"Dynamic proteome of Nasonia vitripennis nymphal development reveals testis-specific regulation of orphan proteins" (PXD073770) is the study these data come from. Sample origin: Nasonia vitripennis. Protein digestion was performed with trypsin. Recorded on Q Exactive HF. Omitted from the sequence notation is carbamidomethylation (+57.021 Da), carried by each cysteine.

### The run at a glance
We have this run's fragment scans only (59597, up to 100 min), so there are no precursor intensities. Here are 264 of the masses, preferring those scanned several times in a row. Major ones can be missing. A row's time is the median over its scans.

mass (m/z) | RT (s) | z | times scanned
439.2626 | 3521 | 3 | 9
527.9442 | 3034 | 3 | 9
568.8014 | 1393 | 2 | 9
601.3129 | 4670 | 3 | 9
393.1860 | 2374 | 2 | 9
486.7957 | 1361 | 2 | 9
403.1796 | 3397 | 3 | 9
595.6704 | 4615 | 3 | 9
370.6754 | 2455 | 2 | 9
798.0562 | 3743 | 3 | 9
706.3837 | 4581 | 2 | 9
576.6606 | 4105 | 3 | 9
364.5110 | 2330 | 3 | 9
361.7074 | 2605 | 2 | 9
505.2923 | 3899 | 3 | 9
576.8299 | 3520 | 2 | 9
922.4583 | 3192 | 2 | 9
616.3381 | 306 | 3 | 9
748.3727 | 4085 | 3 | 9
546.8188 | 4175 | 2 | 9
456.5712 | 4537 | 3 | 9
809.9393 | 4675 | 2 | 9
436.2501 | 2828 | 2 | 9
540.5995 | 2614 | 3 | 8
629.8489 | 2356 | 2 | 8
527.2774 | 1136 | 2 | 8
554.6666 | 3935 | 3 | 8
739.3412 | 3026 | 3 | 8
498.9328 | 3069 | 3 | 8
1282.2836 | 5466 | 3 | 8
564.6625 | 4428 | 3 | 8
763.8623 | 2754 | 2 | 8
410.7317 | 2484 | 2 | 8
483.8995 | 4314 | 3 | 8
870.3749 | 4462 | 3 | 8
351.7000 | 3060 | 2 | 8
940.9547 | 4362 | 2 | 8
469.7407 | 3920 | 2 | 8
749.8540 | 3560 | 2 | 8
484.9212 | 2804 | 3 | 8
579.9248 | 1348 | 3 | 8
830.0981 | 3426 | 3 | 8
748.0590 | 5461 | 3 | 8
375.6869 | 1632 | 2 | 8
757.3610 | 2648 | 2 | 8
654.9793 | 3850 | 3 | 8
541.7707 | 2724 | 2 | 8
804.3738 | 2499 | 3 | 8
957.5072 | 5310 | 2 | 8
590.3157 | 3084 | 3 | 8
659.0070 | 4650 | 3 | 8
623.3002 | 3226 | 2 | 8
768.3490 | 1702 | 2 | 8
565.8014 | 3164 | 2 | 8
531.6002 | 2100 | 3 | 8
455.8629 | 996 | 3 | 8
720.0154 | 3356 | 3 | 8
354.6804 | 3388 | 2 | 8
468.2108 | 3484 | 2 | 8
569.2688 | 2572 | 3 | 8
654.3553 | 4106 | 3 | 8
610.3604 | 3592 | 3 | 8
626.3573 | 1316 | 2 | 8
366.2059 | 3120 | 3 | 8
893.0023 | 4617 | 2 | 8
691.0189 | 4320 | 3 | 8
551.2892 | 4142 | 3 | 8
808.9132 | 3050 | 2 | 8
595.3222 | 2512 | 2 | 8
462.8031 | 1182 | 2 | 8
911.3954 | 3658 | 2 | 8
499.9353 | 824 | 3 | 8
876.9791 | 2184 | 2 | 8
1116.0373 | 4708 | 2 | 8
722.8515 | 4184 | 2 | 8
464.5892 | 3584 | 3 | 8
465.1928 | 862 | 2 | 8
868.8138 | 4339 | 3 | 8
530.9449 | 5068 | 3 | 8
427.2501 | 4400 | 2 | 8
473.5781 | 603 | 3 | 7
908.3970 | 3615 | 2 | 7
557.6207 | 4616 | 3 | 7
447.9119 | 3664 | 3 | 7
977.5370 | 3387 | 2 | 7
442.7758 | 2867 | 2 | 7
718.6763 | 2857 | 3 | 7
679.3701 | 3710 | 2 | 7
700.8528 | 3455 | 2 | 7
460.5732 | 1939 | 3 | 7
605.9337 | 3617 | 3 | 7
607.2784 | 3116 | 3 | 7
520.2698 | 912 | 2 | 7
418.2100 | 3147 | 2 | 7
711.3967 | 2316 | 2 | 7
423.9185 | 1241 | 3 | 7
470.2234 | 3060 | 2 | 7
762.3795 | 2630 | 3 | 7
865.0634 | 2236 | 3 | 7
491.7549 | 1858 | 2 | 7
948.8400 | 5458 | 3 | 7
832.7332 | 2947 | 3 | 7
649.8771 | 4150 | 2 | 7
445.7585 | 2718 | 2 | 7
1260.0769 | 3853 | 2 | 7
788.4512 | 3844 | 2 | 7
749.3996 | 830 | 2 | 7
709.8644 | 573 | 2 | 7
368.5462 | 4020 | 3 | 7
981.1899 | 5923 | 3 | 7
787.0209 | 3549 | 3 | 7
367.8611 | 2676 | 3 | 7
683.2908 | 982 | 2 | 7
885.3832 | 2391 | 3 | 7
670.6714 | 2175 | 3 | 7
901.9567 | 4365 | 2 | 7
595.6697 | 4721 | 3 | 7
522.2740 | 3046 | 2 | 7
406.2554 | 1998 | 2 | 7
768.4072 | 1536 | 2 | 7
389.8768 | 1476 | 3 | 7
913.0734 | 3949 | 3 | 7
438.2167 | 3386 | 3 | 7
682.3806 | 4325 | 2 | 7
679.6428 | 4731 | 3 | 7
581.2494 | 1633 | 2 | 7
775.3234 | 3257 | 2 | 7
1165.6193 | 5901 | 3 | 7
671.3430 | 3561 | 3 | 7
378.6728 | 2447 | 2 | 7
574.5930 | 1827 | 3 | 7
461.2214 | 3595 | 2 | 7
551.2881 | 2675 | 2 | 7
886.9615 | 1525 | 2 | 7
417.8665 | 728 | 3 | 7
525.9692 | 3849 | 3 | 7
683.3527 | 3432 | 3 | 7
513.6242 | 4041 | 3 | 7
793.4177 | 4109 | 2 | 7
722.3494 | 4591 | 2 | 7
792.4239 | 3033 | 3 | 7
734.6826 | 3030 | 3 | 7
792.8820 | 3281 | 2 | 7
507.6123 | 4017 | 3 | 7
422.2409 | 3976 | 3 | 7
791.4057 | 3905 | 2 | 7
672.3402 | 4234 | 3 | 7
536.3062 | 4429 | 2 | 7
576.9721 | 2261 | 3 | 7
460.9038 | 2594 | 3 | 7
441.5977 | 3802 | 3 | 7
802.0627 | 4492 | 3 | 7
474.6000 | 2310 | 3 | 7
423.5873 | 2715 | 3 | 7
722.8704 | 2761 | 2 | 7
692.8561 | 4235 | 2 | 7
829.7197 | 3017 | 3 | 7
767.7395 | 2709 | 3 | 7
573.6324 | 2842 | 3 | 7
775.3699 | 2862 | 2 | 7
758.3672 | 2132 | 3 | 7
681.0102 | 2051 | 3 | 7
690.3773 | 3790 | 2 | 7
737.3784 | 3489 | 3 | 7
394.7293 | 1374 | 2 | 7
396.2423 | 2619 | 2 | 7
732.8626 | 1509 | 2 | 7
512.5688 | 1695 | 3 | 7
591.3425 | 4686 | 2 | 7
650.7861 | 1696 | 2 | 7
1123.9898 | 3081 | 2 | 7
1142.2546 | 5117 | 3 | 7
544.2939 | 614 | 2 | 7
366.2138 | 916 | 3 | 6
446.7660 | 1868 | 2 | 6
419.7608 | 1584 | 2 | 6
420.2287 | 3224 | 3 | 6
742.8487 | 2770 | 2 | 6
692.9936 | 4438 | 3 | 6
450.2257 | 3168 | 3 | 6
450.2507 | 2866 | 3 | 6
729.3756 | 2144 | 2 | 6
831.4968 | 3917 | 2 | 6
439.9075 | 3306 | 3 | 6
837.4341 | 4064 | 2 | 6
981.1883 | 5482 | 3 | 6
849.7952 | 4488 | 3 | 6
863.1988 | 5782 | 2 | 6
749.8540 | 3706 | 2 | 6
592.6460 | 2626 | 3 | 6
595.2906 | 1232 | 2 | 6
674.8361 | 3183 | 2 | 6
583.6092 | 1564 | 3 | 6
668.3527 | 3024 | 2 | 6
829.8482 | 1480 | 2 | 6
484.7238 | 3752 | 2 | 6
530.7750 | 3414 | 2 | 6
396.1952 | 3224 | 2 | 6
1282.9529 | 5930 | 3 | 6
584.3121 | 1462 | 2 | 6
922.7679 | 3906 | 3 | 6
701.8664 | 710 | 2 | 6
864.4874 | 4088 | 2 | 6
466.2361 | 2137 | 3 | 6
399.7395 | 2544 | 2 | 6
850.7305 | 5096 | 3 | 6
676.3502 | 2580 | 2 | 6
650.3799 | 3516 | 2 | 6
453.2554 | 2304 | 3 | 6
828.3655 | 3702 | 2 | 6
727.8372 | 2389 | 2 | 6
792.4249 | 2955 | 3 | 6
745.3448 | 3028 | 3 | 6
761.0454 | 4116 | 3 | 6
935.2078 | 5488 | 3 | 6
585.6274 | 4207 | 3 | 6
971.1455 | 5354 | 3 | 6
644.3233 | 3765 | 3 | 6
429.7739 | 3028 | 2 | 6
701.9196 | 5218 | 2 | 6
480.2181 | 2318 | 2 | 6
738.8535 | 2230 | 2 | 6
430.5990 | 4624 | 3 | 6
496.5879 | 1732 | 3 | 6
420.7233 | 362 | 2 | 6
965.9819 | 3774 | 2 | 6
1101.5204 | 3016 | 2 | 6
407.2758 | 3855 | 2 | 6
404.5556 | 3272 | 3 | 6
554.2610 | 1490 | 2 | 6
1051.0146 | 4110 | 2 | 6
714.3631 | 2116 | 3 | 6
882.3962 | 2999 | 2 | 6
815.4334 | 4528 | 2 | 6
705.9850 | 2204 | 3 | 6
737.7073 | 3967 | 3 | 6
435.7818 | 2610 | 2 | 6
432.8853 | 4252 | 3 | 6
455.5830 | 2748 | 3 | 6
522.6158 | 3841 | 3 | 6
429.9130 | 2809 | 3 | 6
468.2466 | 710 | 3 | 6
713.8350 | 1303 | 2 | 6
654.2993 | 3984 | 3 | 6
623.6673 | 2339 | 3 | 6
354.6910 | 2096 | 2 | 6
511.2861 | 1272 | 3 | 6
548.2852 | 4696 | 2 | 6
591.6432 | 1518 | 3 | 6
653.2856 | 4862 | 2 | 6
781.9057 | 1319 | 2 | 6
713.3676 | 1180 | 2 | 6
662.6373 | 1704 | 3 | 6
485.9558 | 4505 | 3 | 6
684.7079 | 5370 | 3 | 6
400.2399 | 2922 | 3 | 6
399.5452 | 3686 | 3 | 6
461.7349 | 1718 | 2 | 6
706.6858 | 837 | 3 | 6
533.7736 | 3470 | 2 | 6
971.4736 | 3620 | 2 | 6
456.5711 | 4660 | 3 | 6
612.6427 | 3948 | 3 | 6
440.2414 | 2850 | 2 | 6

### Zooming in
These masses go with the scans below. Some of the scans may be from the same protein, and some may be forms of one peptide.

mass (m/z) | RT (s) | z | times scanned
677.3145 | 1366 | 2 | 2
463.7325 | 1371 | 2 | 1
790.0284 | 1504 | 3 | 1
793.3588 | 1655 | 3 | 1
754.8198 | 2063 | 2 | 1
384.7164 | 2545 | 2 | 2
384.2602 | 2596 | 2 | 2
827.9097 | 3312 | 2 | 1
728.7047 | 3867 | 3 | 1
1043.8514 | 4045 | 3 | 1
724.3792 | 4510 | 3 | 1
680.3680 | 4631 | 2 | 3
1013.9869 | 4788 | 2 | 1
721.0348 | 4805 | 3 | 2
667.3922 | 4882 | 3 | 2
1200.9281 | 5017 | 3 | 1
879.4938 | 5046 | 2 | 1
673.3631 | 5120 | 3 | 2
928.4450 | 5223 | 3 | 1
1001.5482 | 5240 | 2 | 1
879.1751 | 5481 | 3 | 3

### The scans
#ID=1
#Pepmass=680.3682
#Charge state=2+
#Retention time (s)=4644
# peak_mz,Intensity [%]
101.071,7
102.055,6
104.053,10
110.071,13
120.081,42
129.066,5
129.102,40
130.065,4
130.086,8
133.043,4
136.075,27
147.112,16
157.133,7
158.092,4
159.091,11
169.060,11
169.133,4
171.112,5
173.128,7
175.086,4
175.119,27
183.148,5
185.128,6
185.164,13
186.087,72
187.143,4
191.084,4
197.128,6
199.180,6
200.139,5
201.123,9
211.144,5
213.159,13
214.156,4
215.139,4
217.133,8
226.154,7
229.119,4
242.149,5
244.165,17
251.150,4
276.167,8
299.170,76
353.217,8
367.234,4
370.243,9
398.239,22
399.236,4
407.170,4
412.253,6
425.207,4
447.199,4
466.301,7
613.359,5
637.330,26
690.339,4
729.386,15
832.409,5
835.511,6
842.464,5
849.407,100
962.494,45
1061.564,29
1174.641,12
Matched peaks: y(1) +R (175.119), y(5) (637.330), y(7) +PD (849.407), y(7)++ (425.207), y(8) +I (962.494), y(9) +V (1061.564), y(10) +L (1174.641), b(2) +GQ (186.087), b(3) +L (299.170), b(4) +V (398.239), b(2)-NH3 (169.060), a(2) (158.092), a(4) (370.243), internal IP-CO (183.148), internal LV-CO (185.164), internal ID-CO (201.123), internal IP (211.144), internal LV (213.159), internal QL-CO (214.156), internal ID (229.119), internal QL (242.149), imm(Q) (101.071), imm(F) (120.081)
Top hit: GQLVIPDSFIDR
Match probability: 0.99
Not ruled out: nothing close

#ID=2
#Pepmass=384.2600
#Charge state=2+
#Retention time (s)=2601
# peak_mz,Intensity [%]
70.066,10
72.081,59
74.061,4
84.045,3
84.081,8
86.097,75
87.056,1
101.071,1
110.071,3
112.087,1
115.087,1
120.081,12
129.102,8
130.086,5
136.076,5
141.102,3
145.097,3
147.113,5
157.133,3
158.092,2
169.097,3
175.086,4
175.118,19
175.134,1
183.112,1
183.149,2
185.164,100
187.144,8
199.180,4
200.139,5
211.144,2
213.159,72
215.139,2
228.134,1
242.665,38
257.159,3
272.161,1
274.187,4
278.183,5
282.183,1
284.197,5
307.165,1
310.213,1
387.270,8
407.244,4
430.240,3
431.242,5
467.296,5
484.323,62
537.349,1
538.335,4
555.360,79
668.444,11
Matched peaks: y(1) +R (175.118), y(2) +V (274.187), y(3) +L (387.270), y(4) +P (484.323), y(4)++ (242.665), y(5) +A (555.360), y(5)++ (278.183), y(6) +L (668.444), b(2) +VL (213.159), b(3) +A (284.197), y(1)-NH3 (158.092), y(2)-NH3 (257.159), y(4)-NH3 (467.296), y(5)-NH3 (538.335), a(2) (185.164), internal AP-CO (141.102), internal AP (169.097), internal PL-CO (183.149), internal PL (211.144), internal LAP (282.183), internal PLV (310.213), imm(P) (70.066), imm(V) (72.081), imm(L/I) (86.097), imm(R-NH3) (112.087)
Top hit: VLAPLVR
Match probability: 0.95
Not ruled out: nothing close

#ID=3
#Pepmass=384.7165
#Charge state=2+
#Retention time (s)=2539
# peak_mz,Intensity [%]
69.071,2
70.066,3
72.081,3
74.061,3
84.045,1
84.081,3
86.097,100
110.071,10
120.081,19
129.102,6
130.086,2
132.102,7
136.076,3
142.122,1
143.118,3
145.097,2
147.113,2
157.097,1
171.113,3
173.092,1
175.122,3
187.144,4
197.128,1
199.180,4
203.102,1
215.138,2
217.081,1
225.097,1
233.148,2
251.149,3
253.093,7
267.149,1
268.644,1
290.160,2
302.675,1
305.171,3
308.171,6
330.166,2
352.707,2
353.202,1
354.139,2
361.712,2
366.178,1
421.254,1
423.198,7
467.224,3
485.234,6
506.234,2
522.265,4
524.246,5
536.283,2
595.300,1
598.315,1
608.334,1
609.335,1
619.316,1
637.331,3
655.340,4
Matched peaks: y(1) +I (132.102), y(2) +T (233.148), y(4) +HD (485.234), y(5) +I (598.315), y(6) +G (655.340), b(2) +LG (171.113), b(4) +IH (421.254), b(5) +D (536.283), b(5)++ (268.644), b(6) +T (637.331), y(2)-H2O (215.138), y(3)-H2O (330.166), y(4)-H2O (467.224), b(6)-H2O (619.316), a(2) (143.118), a(6) (609.335), internal DT (217.081), internal HD-CO (225.097), internal IH (251.149), internal HD (253.093), internal GIH (308.171), internal HDT (354.139), internal IHD (366.178), internal GIHD (423.198), imm(T) (74.061), imm(L/I) (86.097), imm(H) (110.071)
Top hit: LGIHDTI
Match probability: 0.99
Not ruled out: nothing close

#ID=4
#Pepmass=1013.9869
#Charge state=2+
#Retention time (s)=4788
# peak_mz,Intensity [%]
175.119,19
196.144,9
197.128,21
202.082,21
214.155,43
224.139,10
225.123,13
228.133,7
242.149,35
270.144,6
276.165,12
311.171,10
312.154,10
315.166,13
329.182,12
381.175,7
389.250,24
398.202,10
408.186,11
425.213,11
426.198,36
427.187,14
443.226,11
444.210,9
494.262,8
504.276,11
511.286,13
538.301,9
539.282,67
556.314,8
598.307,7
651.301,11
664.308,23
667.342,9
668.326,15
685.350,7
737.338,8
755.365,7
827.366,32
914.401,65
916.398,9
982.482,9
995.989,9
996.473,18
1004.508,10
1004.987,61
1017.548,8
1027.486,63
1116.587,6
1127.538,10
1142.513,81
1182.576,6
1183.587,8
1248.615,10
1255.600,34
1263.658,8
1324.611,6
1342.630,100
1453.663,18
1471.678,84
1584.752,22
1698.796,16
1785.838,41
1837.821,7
Matched peaks: y(1) +R (175.119), y(2) +T (276.165), y(3) +I (389.250), y(4) +D (504.276), y(5) +C (664.308), y(6) +Y (827.366), y(7) +S (914.401), y(8) +L (1027.486), y(9) +D (1142.513), y(10) +L (1255.600), y(11) +S (1342.630), y(12) +E (1471.678), y(13) +L (1584.752), y(14) +N (1698.796), y(15) +S (1785.838), b(2) +QL (242.149), b(3) +S (329.182), b(4) +N (443.226), b(5) +L (556.314), b(6) +E (685.350), y(11)-H2O (1324.611), y(12)-H2O (1453.663), b(2)-H2O (224.139), b(2)-NH3 (225.123), b(3)-H2O (311.171), b(3)-NH3 (312.154), b(4)-H2O (425.213), b(4)-NH3 (426.198), b(5)-H2O (538.301), b(5)-NH3 (539.282), b(6)-H2O (667.342), b(6)-NH3 (668.326), b(9)-H2O (982.482), b(11)-NH3 (1183.587), a(2) (214.155), p-H2O++ (1004.987), internal SN (202.082), internal NL (228.133), internal LSN (315.166), internal SNLE (444.210)
Top hit: QLSNLESLDLSYCDITR
Match probability: 0.99
Not ruled out: nothing close

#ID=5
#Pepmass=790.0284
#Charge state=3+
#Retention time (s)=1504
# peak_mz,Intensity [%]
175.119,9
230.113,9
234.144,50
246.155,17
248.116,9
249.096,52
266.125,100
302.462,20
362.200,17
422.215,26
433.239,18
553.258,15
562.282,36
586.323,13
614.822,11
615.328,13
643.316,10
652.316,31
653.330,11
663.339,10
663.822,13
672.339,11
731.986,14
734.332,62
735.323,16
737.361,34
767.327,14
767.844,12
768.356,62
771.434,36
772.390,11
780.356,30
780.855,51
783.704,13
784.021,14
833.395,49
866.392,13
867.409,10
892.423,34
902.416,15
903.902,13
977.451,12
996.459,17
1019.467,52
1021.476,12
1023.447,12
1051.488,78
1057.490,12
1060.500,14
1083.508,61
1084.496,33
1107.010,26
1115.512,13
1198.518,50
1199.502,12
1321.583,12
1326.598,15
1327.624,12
Matched peaks: no assignments
Top hit: no reliable match
Some peaks fit a peptide that may have been co-isolated: HQGVMVGM[+15.9949]GQKDSYVGDEAQSK (3+, m/z 789.69): y(2) (234.144), b(2) (266.125), b(4) (422.215), y(4) (433.239), b(5) (553.258), y(5) (562.282), y(7) (734.332), y(8) (833.395), y(9) (996.459), y(11) (1198.518)

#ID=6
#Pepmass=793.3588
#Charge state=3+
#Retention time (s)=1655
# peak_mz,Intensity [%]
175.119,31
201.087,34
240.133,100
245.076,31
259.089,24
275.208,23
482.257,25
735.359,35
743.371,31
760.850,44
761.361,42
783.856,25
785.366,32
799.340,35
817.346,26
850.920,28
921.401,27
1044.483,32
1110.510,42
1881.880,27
Matched peaks: no assignments
Top hit: unassigned

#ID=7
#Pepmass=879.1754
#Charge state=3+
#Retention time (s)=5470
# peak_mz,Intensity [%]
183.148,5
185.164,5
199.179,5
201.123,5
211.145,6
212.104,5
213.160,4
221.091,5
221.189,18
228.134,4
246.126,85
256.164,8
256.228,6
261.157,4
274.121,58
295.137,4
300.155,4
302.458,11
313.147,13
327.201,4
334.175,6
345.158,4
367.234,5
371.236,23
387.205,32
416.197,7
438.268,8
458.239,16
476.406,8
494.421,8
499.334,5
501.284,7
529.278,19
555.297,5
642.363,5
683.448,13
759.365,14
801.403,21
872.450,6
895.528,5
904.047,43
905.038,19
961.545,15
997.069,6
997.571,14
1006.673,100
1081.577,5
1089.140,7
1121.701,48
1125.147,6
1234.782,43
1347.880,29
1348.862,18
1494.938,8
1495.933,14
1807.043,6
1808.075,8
Matched peaks: no assignments
Top hit: no reliable match
Some peaks fit a peptide that may have been co-isolated: CILAALADPNTFLLDPLLALKPVR (3+, m/z 878.84): b(2) (274.121), b(3) (387.205), y(4) (499.334), b(5) (529.278), b(6) (642.363), y(9) (1006.673), y(10) (1121.701), y(11) (1234.782), y(12) (1347.880), y(13) (1494.938)

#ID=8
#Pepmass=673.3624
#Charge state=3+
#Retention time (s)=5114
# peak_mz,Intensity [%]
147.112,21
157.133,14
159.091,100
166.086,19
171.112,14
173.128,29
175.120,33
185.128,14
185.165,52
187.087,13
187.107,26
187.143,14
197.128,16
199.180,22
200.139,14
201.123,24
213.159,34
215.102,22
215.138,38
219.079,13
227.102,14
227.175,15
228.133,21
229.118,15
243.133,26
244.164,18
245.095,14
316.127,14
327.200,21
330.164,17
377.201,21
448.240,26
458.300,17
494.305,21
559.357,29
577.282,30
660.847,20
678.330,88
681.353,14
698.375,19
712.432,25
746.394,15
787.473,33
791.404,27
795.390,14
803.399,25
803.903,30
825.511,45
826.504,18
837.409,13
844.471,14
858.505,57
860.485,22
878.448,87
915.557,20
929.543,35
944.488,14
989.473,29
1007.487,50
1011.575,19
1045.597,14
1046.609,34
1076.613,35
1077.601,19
Matched peaks: y(1) +R (175.120), y(4) +AVL (458.300), y(5) +T (559.357), y(7) +DL (787.473), y(8) +A (858.505), y(9) +A (929.543), y(10) +F (1076.613), y(12)++ +PM[+15.9949] (660.847), y(14)++ +GN (746.394), b(2) +VL (213.159), b(3) +N (327.200), b(7) (698.375), b(7)-NH3 (681.353), a(2) (185.165), internal DLT (330.164)
Top hit: VLNLSGNPM[+15.9949]FAADLTAVLR
Match probability: 0.99
Not ruled out: nothing close
Probably co-isolated: IKEIVELWESLTEATEK (3+, m/z 673.36): y(1) (147.112), y(3) (377.201), y(4) (448.240), y(5) (577.282), y(6) (678.330), b(7) (825.511), y(8) (878.448), y(9) (1007.487)

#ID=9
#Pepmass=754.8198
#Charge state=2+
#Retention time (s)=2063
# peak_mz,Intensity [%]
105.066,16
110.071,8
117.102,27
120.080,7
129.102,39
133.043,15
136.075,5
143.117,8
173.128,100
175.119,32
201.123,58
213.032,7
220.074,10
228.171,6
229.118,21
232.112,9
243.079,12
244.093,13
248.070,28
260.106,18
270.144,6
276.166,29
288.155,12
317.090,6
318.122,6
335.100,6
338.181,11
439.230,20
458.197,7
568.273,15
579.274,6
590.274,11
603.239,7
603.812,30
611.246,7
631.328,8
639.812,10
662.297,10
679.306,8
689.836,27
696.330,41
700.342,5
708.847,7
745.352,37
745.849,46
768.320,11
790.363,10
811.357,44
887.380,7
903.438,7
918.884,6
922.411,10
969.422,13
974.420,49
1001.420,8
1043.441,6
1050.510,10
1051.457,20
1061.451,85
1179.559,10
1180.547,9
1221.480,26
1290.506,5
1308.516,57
Matched peaks: y(1) +R (175.119), y(2) +Y (338.181), y(3) +T (439.230), y(4) +E (568.273), y(5) +Q (696.330), y(6) +D (811.357), y(7) +Y (974.420), y(8) +S (1061.451), y(9) +C (1221.480), y(9)++ (611.246), y(10) +S (1308.516), b(2) +SL (201.123), b(3) +S (288.155), y(5)-NH3 (679.306), y(8)-H2O (1043.441), y(10)-H2O (1290.506), b(3)-H2O (270.144), a(2) (173.128), internal SC-CO (220.074), internal DQ (244.093), internal SC (248.070), internal SCS-H2O (317.090), internal SCS (335.100), imm(C(cam)) (133.043), imm(Y) (136.075)
Top hit: SLSCSYDQETYR
Match probability: 0.99
Not ruled out: nothing close

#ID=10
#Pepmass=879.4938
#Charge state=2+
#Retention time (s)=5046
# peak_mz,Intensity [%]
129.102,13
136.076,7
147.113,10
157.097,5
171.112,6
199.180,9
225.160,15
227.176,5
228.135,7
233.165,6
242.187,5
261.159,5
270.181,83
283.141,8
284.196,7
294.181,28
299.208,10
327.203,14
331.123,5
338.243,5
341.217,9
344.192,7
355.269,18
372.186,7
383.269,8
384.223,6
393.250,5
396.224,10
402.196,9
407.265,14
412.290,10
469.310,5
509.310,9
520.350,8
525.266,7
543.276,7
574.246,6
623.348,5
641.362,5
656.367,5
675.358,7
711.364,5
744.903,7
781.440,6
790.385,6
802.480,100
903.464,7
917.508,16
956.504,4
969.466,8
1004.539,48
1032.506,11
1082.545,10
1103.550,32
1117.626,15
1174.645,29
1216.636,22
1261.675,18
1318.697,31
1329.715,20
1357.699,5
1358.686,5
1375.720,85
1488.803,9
Matched peaks: y(1) +K (147.113), y(2) +F (294.181), y(3) +I (407.265), y(4) +L (520.350), y(7) +PAN (802.480), y(8) +D (917.508), y(9) +S (1004.539), y(10) +L (1117.626), y(11) +G (1174.645), y(12) +S (1261.675), y(13) +G (1318.697), y(14) +G (1375.720), y(15) +I (1488.803), y(15)++ (744.903), b(2) +VG (157.097), b(3) +I (270.181), b(4) +I (383.269), b(8) (641.362), b(11) +LSD (956.504), y(14)-H2O (1357.699), y(14)-NH3 (1358.686), b(8)-H2O (623.348), a(2) (129.102), a(3) (242.187), a(4) (355.269), internal GI (171.112), internal II-CO (199.180), internal II (227.176), internal NL (228.135), internal IF-CO (233.165), internal IF (261.159), internal PAN (283.141), internal GII (284.196), internal NLI (341.217), internal PANL (396.224), internal PANLI (509.310)
Top hit: VGIIGGSGLSDPANLIFK
Match probability: 0.99
Not ruled out: nothing close
Probably co-isolated: TGDGVLIAEIDLNLCR (2+, m/z 879.96): b(4) (331.123), b(6) (543.276), y(5) (675.358), y(6) (790.385), y(8) (1032.506), y(9) (1103.550), y(10) (1216.636), y(11) (1329.715)

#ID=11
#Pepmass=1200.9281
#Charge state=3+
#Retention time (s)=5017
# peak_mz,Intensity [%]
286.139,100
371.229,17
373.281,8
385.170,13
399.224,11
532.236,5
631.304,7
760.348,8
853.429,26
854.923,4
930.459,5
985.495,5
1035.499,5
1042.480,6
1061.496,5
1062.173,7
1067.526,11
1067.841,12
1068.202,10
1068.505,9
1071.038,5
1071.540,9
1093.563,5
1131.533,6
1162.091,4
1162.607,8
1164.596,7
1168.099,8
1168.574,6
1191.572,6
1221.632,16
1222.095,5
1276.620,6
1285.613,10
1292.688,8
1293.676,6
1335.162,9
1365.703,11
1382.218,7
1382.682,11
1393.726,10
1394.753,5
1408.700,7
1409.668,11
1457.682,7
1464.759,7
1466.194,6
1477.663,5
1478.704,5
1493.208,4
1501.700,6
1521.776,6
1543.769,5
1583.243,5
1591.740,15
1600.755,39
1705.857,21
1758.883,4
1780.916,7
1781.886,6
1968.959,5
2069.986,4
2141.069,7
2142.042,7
Matched peaks: no assignments
Top hit: no confident match

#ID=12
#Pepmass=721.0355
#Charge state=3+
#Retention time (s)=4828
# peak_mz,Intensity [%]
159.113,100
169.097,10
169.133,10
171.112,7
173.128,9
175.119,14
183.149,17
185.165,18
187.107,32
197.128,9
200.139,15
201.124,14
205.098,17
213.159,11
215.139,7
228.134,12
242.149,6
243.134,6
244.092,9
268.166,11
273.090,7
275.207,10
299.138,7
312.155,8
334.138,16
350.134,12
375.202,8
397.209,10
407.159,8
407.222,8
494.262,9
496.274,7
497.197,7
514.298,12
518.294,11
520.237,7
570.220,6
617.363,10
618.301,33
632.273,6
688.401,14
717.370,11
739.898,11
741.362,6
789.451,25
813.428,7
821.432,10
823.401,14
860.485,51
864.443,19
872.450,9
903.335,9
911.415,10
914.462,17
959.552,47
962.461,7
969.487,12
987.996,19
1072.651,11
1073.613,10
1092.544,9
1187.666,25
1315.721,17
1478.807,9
Matched peaks: y(2) +KK (275.207), y(4) +NE (518.294), y(5) +V (617.363), y(6) +A (688.401), y(7) +T (789.451), y(8) +A (860.485), y(9) +V (959.552), y(11) +DI (1187.666), y(12) +Q (1315.721), y(13)++ +Y (739.898), y(14)++ +Y (821.432), y(16)++ +GE (914.462), y(17)++ +F (987.996), b(2) +SV (187.107), b(5) +FGE (520.237), b(2)-H2O (169.097), a(2) (159.113), internal VA (171.112), internal IV-CO (185.165), internal FG (205.098), internal IV (213.159), internal QD (244.092), internal FGE (334.138), internal GEY (350.134), internal YQD (407.159), internal YYQD (570.220)
Top hit: SVFGEYYQDIVATAVNEKK
Match probability: 0.99
Not ruled out: nothing close

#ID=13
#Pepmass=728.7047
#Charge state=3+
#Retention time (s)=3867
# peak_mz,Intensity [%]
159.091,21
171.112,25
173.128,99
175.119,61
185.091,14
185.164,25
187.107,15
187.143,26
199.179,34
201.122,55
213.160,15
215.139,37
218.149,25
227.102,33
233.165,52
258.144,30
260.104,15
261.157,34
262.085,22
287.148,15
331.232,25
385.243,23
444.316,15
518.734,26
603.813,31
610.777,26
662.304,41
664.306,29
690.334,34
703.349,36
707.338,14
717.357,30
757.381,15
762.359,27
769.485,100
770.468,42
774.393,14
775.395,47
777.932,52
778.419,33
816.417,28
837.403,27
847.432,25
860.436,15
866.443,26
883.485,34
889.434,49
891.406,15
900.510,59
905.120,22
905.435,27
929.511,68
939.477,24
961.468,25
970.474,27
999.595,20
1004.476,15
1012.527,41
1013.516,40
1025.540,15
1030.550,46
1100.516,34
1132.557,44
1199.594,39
Matched peaks: y(2) +AK (218.149), y(3) +L (331.232), y(4) +I (444.316), y(7) +PEV (769.485), y(7)++ (385.243), y(8) +C (929.511), y(9) +T (1030.550), y(2)-NH3 (201.122), b(6)-NH3 (662.304), b(7)-H2O (774.393), b(7)-NH3 (775.395), b(8)-NH3 (889.434), b(9)-NH3++ (518.734), a(2) (287.148), imm(W) (159.091)
Top hit: QWGGHLINM[+15.9949]TTCPEVILAK
Match probability: 0.90
Not ruled out: nothing close

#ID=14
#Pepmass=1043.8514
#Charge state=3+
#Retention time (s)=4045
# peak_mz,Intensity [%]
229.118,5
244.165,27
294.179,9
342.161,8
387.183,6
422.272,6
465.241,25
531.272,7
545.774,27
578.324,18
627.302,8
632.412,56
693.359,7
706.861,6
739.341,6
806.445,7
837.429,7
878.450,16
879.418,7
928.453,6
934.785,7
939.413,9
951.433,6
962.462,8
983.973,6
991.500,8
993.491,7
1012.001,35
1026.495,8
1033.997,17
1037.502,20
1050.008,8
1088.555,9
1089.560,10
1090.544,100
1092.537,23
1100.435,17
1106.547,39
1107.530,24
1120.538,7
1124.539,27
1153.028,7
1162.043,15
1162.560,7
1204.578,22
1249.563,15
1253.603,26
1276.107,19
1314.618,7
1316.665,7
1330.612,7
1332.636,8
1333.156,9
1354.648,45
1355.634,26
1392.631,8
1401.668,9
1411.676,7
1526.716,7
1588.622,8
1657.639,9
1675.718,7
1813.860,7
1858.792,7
Matched peaks: y(2) +FK (294.179), y(3) +K (422.272), y(5) +PI (632.412), y(8) +DED (991.500), y(9) +E (1120.538), y(11) +YK (1411.676), y(12) +D (1526.716), y(17)++ (1012.001), y(20)++ +AND (1162.043), y(22)++ +DI (1276.107), y(23)++ +I (1332.636), b(2) +EV (229.118), b(4) +VH (465.241), b(5) +I (578.324), b(6) +D (693.359), b(7) +I (806.445), b(10) +AND (1106.547), b(12) +PI (1316.665), y(20)-H2O++ (1153.028), b(10)-H2O (1088.555), p-H2O+++ (1037.502), b(10)-H2O M+1 (1089.560)
Top hit: EVVHIDIANDPITNADYKEDEDPIKFK at M+1
Match probability: 0.80
Not ruled out: EVVHIDIAN[+0.9840]DPITNADYKEDEDPIKFK (0.10); something unlisted (0.10)
Deamidation and a 13C precursor both add about 1 Da.

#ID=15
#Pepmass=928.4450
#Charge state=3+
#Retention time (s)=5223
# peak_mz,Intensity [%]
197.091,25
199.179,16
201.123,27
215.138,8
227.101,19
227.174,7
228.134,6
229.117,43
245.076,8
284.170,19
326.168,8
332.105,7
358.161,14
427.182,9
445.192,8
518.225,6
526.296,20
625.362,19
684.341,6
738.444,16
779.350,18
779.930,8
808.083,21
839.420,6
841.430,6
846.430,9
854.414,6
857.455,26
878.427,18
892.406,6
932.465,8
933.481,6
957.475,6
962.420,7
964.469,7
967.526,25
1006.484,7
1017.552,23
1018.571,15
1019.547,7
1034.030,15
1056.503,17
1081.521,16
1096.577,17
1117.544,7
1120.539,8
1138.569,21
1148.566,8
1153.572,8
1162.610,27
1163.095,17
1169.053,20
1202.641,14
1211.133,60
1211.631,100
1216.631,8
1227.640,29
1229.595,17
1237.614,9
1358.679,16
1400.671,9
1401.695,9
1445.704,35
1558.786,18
Matched peaks: y(2) +HK (284.170), y(4) +EL (526.296), y(5) +V (625.362), y(6) +I (738.444), y(10) (1227.640), y(11) +M (1358.679), y(12) +S (1445.704), y(13) +L (1558.786), y(18)++ (1120.539), y(19)++ +P (1169.053), b(2) +ID (229.117), b(3) +E (358.161), b(4) +S (445.192), b(8) (962.420), b(4)-H2O (427.182), a(2) (201.123), internal DES (332.105), internal PEYQ (518.225)
Top hit: IDESPEYQNFLSMMETQIVELHK at M+2
Match probability: 0.98
Not ruled out: nothing close

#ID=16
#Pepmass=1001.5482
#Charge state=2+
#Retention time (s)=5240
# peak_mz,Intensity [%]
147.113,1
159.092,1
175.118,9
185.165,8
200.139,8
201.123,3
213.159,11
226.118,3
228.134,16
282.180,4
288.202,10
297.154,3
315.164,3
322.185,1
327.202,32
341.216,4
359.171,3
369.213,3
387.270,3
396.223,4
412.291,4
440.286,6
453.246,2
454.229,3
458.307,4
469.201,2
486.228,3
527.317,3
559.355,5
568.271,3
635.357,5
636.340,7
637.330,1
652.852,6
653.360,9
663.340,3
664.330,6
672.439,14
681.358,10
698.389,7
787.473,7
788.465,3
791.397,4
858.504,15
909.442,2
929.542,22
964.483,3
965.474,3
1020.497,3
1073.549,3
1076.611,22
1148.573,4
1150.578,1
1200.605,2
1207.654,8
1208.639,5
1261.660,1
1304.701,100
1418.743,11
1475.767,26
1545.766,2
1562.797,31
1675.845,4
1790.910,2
Relative to scan 8, this peptide measures about 15.98 Da lighter. Shared peaks include that scan's b(7), y(1), y(4), y(5), y(7), y(8), y(9) and y(10). Shifted by that mass, divided by the ion's charge: scan 8's y(12)++ to 652.852.
Matched peaks: y(1) +R (175.118), y(2) +L (288.202), y(3) +V (387.270), y(4) +A (458.307), y(5) +T (559.355), y(6) +L (672.439), y(7) +D (787.473), y(8) +A (858.504), y(9) +A (929.542), y(10) +F (1076.611), y(11) +M (1207.654), y(12) +P (1304.701), y(12)++ (652.852), y(13) +N (1418.743), y(14) +G (1475.767), y(15) +S (1562.797), b(2) +VL (213.159), b(3) +N (327.202), b(4) +L (440.286), b(5) +S (527.317), b(7) +GN (698.389), b(10) +PMF (1073.549), y(15)-NH3 (1545.766), b(7)-NH3 (681.358), b(9)-NH3 (909.442), a(2) (185.165), a(4) (412.291), internal LN-CO (200.139), internal LS (201.123), internal LN (228.134), internal NLS-H2O (297.154), internal NLS (315.164), internal LNL (341.216)
Top hit: VLNLSGNPMFAADLTAVLR
Match probability: 0.99
Not ruled out: nothing close

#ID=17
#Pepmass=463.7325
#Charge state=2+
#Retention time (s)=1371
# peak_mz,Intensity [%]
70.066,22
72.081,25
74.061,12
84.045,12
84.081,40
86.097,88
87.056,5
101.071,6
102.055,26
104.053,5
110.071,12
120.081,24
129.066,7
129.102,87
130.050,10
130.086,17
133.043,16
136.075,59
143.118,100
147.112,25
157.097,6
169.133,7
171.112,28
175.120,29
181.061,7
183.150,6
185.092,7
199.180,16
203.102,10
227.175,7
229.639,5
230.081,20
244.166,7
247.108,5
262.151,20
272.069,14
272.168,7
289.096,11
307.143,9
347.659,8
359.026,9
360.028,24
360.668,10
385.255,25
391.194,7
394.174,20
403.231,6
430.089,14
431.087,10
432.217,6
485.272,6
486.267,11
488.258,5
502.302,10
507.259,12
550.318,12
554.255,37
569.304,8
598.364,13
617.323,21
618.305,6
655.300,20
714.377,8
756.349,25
Matched peaks: y(1) +R (175.120), y(2) +S (262.151), y(3) +E (391.194), y(4) +Y (554.255), y(5) +T (655.300), y(6) +T (756.349), b(2) +GI (171.112), a(2) (143.118), a(3) (244.166), imm(T) (74.061), imm(E-H2O) (84.045), imm(L/I) (86.097), imm(E) (102.055), imm(Y) (136.075)
Top hit: GITTYESR
Match probability: 0.99
Not ruled out: nothing close

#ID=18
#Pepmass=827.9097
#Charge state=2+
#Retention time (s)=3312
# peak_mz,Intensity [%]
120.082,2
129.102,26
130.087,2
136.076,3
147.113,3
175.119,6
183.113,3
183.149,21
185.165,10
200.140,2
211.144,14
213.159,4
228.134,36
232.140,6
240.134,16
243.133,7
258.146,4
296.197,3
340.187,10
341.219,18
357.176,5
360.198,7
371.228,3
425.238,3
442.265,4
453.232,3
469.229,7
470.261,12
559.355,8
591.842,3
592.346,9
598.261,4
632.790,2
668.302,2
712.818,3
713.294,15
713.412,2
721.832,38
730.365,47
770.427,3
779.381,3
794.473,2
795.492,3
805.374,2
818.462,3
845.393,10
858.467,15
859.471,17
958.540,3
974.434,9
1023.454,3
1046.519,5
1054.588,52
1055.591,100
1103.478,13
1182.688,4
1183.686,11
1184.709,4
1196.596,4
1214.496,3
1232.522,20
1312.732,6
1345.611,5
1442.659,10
Matched peaks: y(1) +R (175.119), y(2) +G (232.140), y(3) +Q (360.198), y(6) +PCI (730.365), y(7) +D (845.393), y(8) +E (974.434), y(9) +E (1103.478), y(10) +E (1232.522), y(11) +L (1345.611), y(12) +P (1442.659), y(12)++ (721.832), b(2) +IV (213.159), a(2) (185.165), internal PLE (340.187), internal PLEE (469.229), internal PLEEED (713.294)
Top hit: IVPLEEEDPCIQGR
Match probability: 0.99
Not ruled out: nothing close
Probably co-isolated: LNLEKPVPSDIAISR (2+, m/z 826.47): b(2) (228.134), b(3) (341.219), b(4) (470.261), y(5) (559.355), b(7) (794.473), y(8) (858.467), y(10) (1054.588), y(11) (1182.688)

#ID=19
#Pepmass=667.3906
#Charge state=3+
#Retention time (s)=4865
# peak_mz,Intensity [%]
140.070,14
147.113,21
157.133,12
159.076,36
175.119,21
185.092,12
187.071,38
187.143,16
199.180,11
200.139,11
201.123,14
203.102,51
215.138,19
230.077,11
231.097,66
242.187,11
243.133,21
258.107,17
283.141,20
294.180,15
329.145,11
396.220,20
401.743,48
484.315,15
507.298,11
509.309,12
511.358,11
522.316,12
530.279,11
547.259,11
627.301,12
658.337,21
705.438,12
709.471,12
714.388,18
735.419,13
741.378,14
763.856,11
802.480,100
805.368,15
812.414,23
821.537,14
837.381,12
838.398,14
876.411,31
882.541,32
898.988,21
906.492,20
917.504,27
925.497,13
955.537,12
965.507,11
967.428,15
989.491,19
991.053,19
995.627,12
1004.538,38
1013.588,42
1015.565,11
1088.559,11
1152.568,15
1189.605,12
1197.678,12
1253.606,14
Matched peaks: y(1) +K (147.113), y(2) +F (294.180), y(6) (705.438), y(7) +P (802.480), y(7)++ (401.743), y(8) +D (917.504), y(9) +S (1004.538), b(2) +IK (242.187), b(5) +VGI (511.358), b(10) (882.541), b(11) +L (995.627), b(13) +SD (1197.678), internal PAN (283.141), internal PANL (396.220), internal PANLI (509.309)
Top hit: IKVGIIGGSGLSDPANLIFK at M+1
Match probability: 0.90
Not ruled out: nothing close

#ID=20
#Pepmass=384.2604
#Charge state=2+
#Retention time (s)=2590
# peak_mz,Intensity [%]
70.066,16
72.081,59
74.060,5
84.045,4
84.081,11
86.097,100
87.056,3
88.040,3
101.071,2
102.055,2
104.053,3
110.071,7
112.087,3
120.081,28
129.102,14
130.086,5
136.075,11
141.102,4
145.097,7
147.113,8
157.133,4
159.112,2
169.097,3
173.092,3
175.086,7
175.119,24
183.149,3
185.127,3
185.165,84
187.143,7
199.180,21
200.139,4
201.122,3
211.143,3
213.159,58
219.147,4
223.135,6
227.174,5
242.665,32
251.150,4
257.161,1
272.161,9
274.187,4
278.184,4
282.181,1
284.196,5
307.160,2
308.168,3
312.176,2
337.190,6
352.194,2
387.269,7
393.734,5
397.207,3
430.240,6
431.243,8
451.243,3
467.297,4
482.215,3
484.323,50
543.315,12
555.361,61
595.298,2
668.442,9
The same precursor as scan 2 and at about the same time. Shared peaks include that scan's y(1), y(2), y(3), y(4), y(4)++, y(5), y(5)++ and y(6).
Matched peaks: y(1) +R (175.119), y(2) +V (274.187), y(3) +L (387.269), y(4) +P (484.323), y(4)++ (242.665), y(5) +A (555.361), y(5)++ (278.184), y(6) +L (668.442), b(2) +VL (213.159), b(3) +A (284.196), y(2)-NH3 (257.161), y(4)-NH3 (467.297), a(2) (185.165), internal AP-CO (141.102), internal LA-CO (157.133), internal AP (169.097), internal PL-CO (183.149), internal LA (185.127), internal PL (211.143), internal LAP (282.181), imm(P) (70.066), imm(V) (72.081), imm(L/I) (86.097), imm(R-NH3) (112.087)
Top hit: VLAPLVR
Match probability: 0.95
Not ruled out: nothing close

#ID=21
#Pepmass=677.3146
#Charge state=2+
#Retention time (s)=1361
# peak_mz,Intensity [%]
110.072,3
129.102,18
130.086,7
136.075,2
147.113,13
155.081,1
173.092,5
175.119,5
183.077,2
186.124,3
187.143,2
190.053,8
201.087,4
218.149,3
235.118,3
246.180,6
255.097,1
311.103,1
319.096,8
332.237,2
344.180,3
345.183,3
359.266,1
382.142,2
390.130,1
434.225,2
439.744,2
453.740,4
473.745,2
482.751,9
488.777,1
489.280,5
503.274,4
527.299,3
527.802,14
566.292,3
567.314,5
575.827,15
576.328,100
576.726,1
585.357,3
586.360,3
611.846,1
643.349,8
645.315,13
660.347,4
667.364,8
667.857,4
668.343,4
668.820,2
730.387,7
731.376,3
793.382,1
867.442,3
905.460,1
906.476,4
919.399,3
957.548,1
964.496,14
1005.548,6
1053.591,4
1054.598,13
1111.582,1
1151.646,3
Matched peaks: no assignments
Top hit: none found

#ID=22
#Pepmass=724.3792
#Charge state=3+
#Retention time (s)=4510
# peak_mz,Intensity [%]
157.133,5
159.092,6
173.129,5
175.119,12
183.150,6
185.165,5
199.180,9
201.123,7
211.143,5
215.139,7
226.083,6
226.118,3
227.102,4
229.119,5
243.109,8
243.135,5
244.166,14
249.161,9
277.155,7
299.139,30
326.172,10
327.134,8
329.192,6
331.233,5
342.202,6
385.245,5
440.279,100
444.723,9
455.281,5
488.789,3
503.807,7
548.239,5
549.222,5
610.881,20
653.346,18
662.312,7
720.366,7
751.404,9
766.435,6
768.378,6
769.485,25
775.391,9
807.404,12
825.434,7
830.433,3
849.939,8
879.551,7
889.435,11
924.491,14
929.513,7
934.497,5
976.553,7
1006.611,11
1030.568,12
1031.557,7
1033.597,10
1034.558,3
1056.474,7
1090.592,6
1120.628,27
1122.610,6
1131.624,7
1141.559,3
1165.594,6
Matched peaks: y(3) +LAK (331.233), y(7) (769.485), y(7)++ (385.245), y(8) +C (929.513), y(9) +T (1030.568), y(10) +T (1131.624), y(2)-NH3 (201.123), b(5)-H2O (548.239), b(5)-NH3 (549.222), b(6)-NH3 (662.312), b(7)-NH3 (775.391), b(8)-NH3 (889.435), b(8)-H2O++ (444.723), imm(W) (159.092)
Top hit: QWGGHLINMTTCPEVILAK at M+3
Match probability: 0.90
Not ruled out: nothing close

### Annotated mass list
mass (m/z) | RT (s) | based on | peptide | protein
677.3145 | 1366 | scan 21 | unknown | -
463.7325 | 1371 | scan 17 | GITTYESR | Nidogen (A0A7M7Q578)
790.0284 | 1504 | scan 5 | unknown | -
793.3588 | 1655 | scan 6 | unknown | -
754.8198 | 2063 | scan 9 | SLSCSYDQETYR | Uncharacterized protein (A0A7M7QQB5)
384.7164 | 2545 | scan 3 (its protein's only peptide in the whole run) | LGIHDTI | NTF2-related export protein (A0A7M7LJ06) (rests on one peptide)
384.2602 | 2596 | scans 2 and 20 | VLAPLVR | Uncharacterized protein (A0A7M7QQB5)
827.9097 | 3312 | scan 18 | IVPLEEEDPCIQGR | Nidogen (A0A7M7Q578)
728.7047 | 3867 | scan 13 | QWGGHLINM[+15.9949]TTCPEVILAK | S-methyl-5'-thioadenosine phosphorylase (A0A7M7IPE6)
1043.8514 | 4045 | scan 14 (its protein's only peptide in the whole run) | EVVHIDIANDPITNADYKEDEDPIKFK at M+1 (uncertain) | Phosphatidylinositol transfer protein N-terminal domain-containing protein (A0A7M7GCT6) (rests on one peptide)
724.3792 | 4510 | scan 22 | QWGGHLINMTTCPEVILAK at M+3 | S-methyl-5'-thioadenosine phosphorylase (A0A7M7IPE6)
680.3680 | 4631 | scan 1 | GQLVIPDSFIDR | S-methyl-5'-thioadenosine phosphorylase (A0A7M7IPE6)
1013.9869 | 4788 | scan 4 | QLSNLESLDLSYCDITR | Uncharacterized protein (A0A7M7QQB5)
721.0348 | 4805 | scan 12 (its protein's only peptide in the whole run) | SVFGEYYQDIVATAVNEKK | T-complex protein 11-like protein 1 (A0A7M7LQU4) (rests on one peptide)
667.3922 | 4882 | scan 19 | IKVGIIGGSGLSDPANLIFK at M+1 | S-methyl-5'-thioadenosine phosphorylase (A0A7M7IPE6)
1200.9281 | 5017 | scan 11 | unknown | -
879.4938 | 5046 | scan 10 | VGIIGGSGLSDPANLIFK | S-methyl-5'-thioadenosine phosphorylase (A0A7M7IPE6)
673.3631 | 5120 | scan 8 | VLNLSGNPM[+15.9949]FAADLTAVLR | Uncharacterized protein (A0A7M7QQB5)
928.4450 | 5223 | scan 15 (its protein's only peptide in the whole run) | IDESPEYQNFLSMMETQIVELHK at M+2 | T-complex protein 11-like protein 1 (A0A7M7LQU4) (rests on one peptide)
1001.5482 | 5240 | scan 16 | VLNLSGNPMFAADLTAVLR | Uncharacterized protein (A0A7M7QQB5)
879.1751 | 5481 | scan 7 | unknown | -

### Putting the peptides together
- Scans 1, 10, 13, 19 and 22: 4 peptides of S-methyl-5'-thioadenosine phosphorylase (100114672, A0A7M7IPE6). These scans cover residues 6-25, 106-117 and 189-207 of its 283 residues.
- Scans 2, 4, 8, 9, 16 and 20: 4 peptides of Uncharacterized protein (A0A7M7QQB5). These scans cover residues 263-269, 347-365, 514-530 and 642-653 of its 694 residues.
- Scans 12 and 15: 2 peptides of T-complex protein 11-like protein 1 (A0A7M7LQU4). These scans cover residues 398-420 and 478-496 of its 508 residues.
- Scans 17 and 18: 2 peptides of Nidogen (A0A7M7Q578). These scans cover residues 517-524 and 536-549 of its 1377 residues.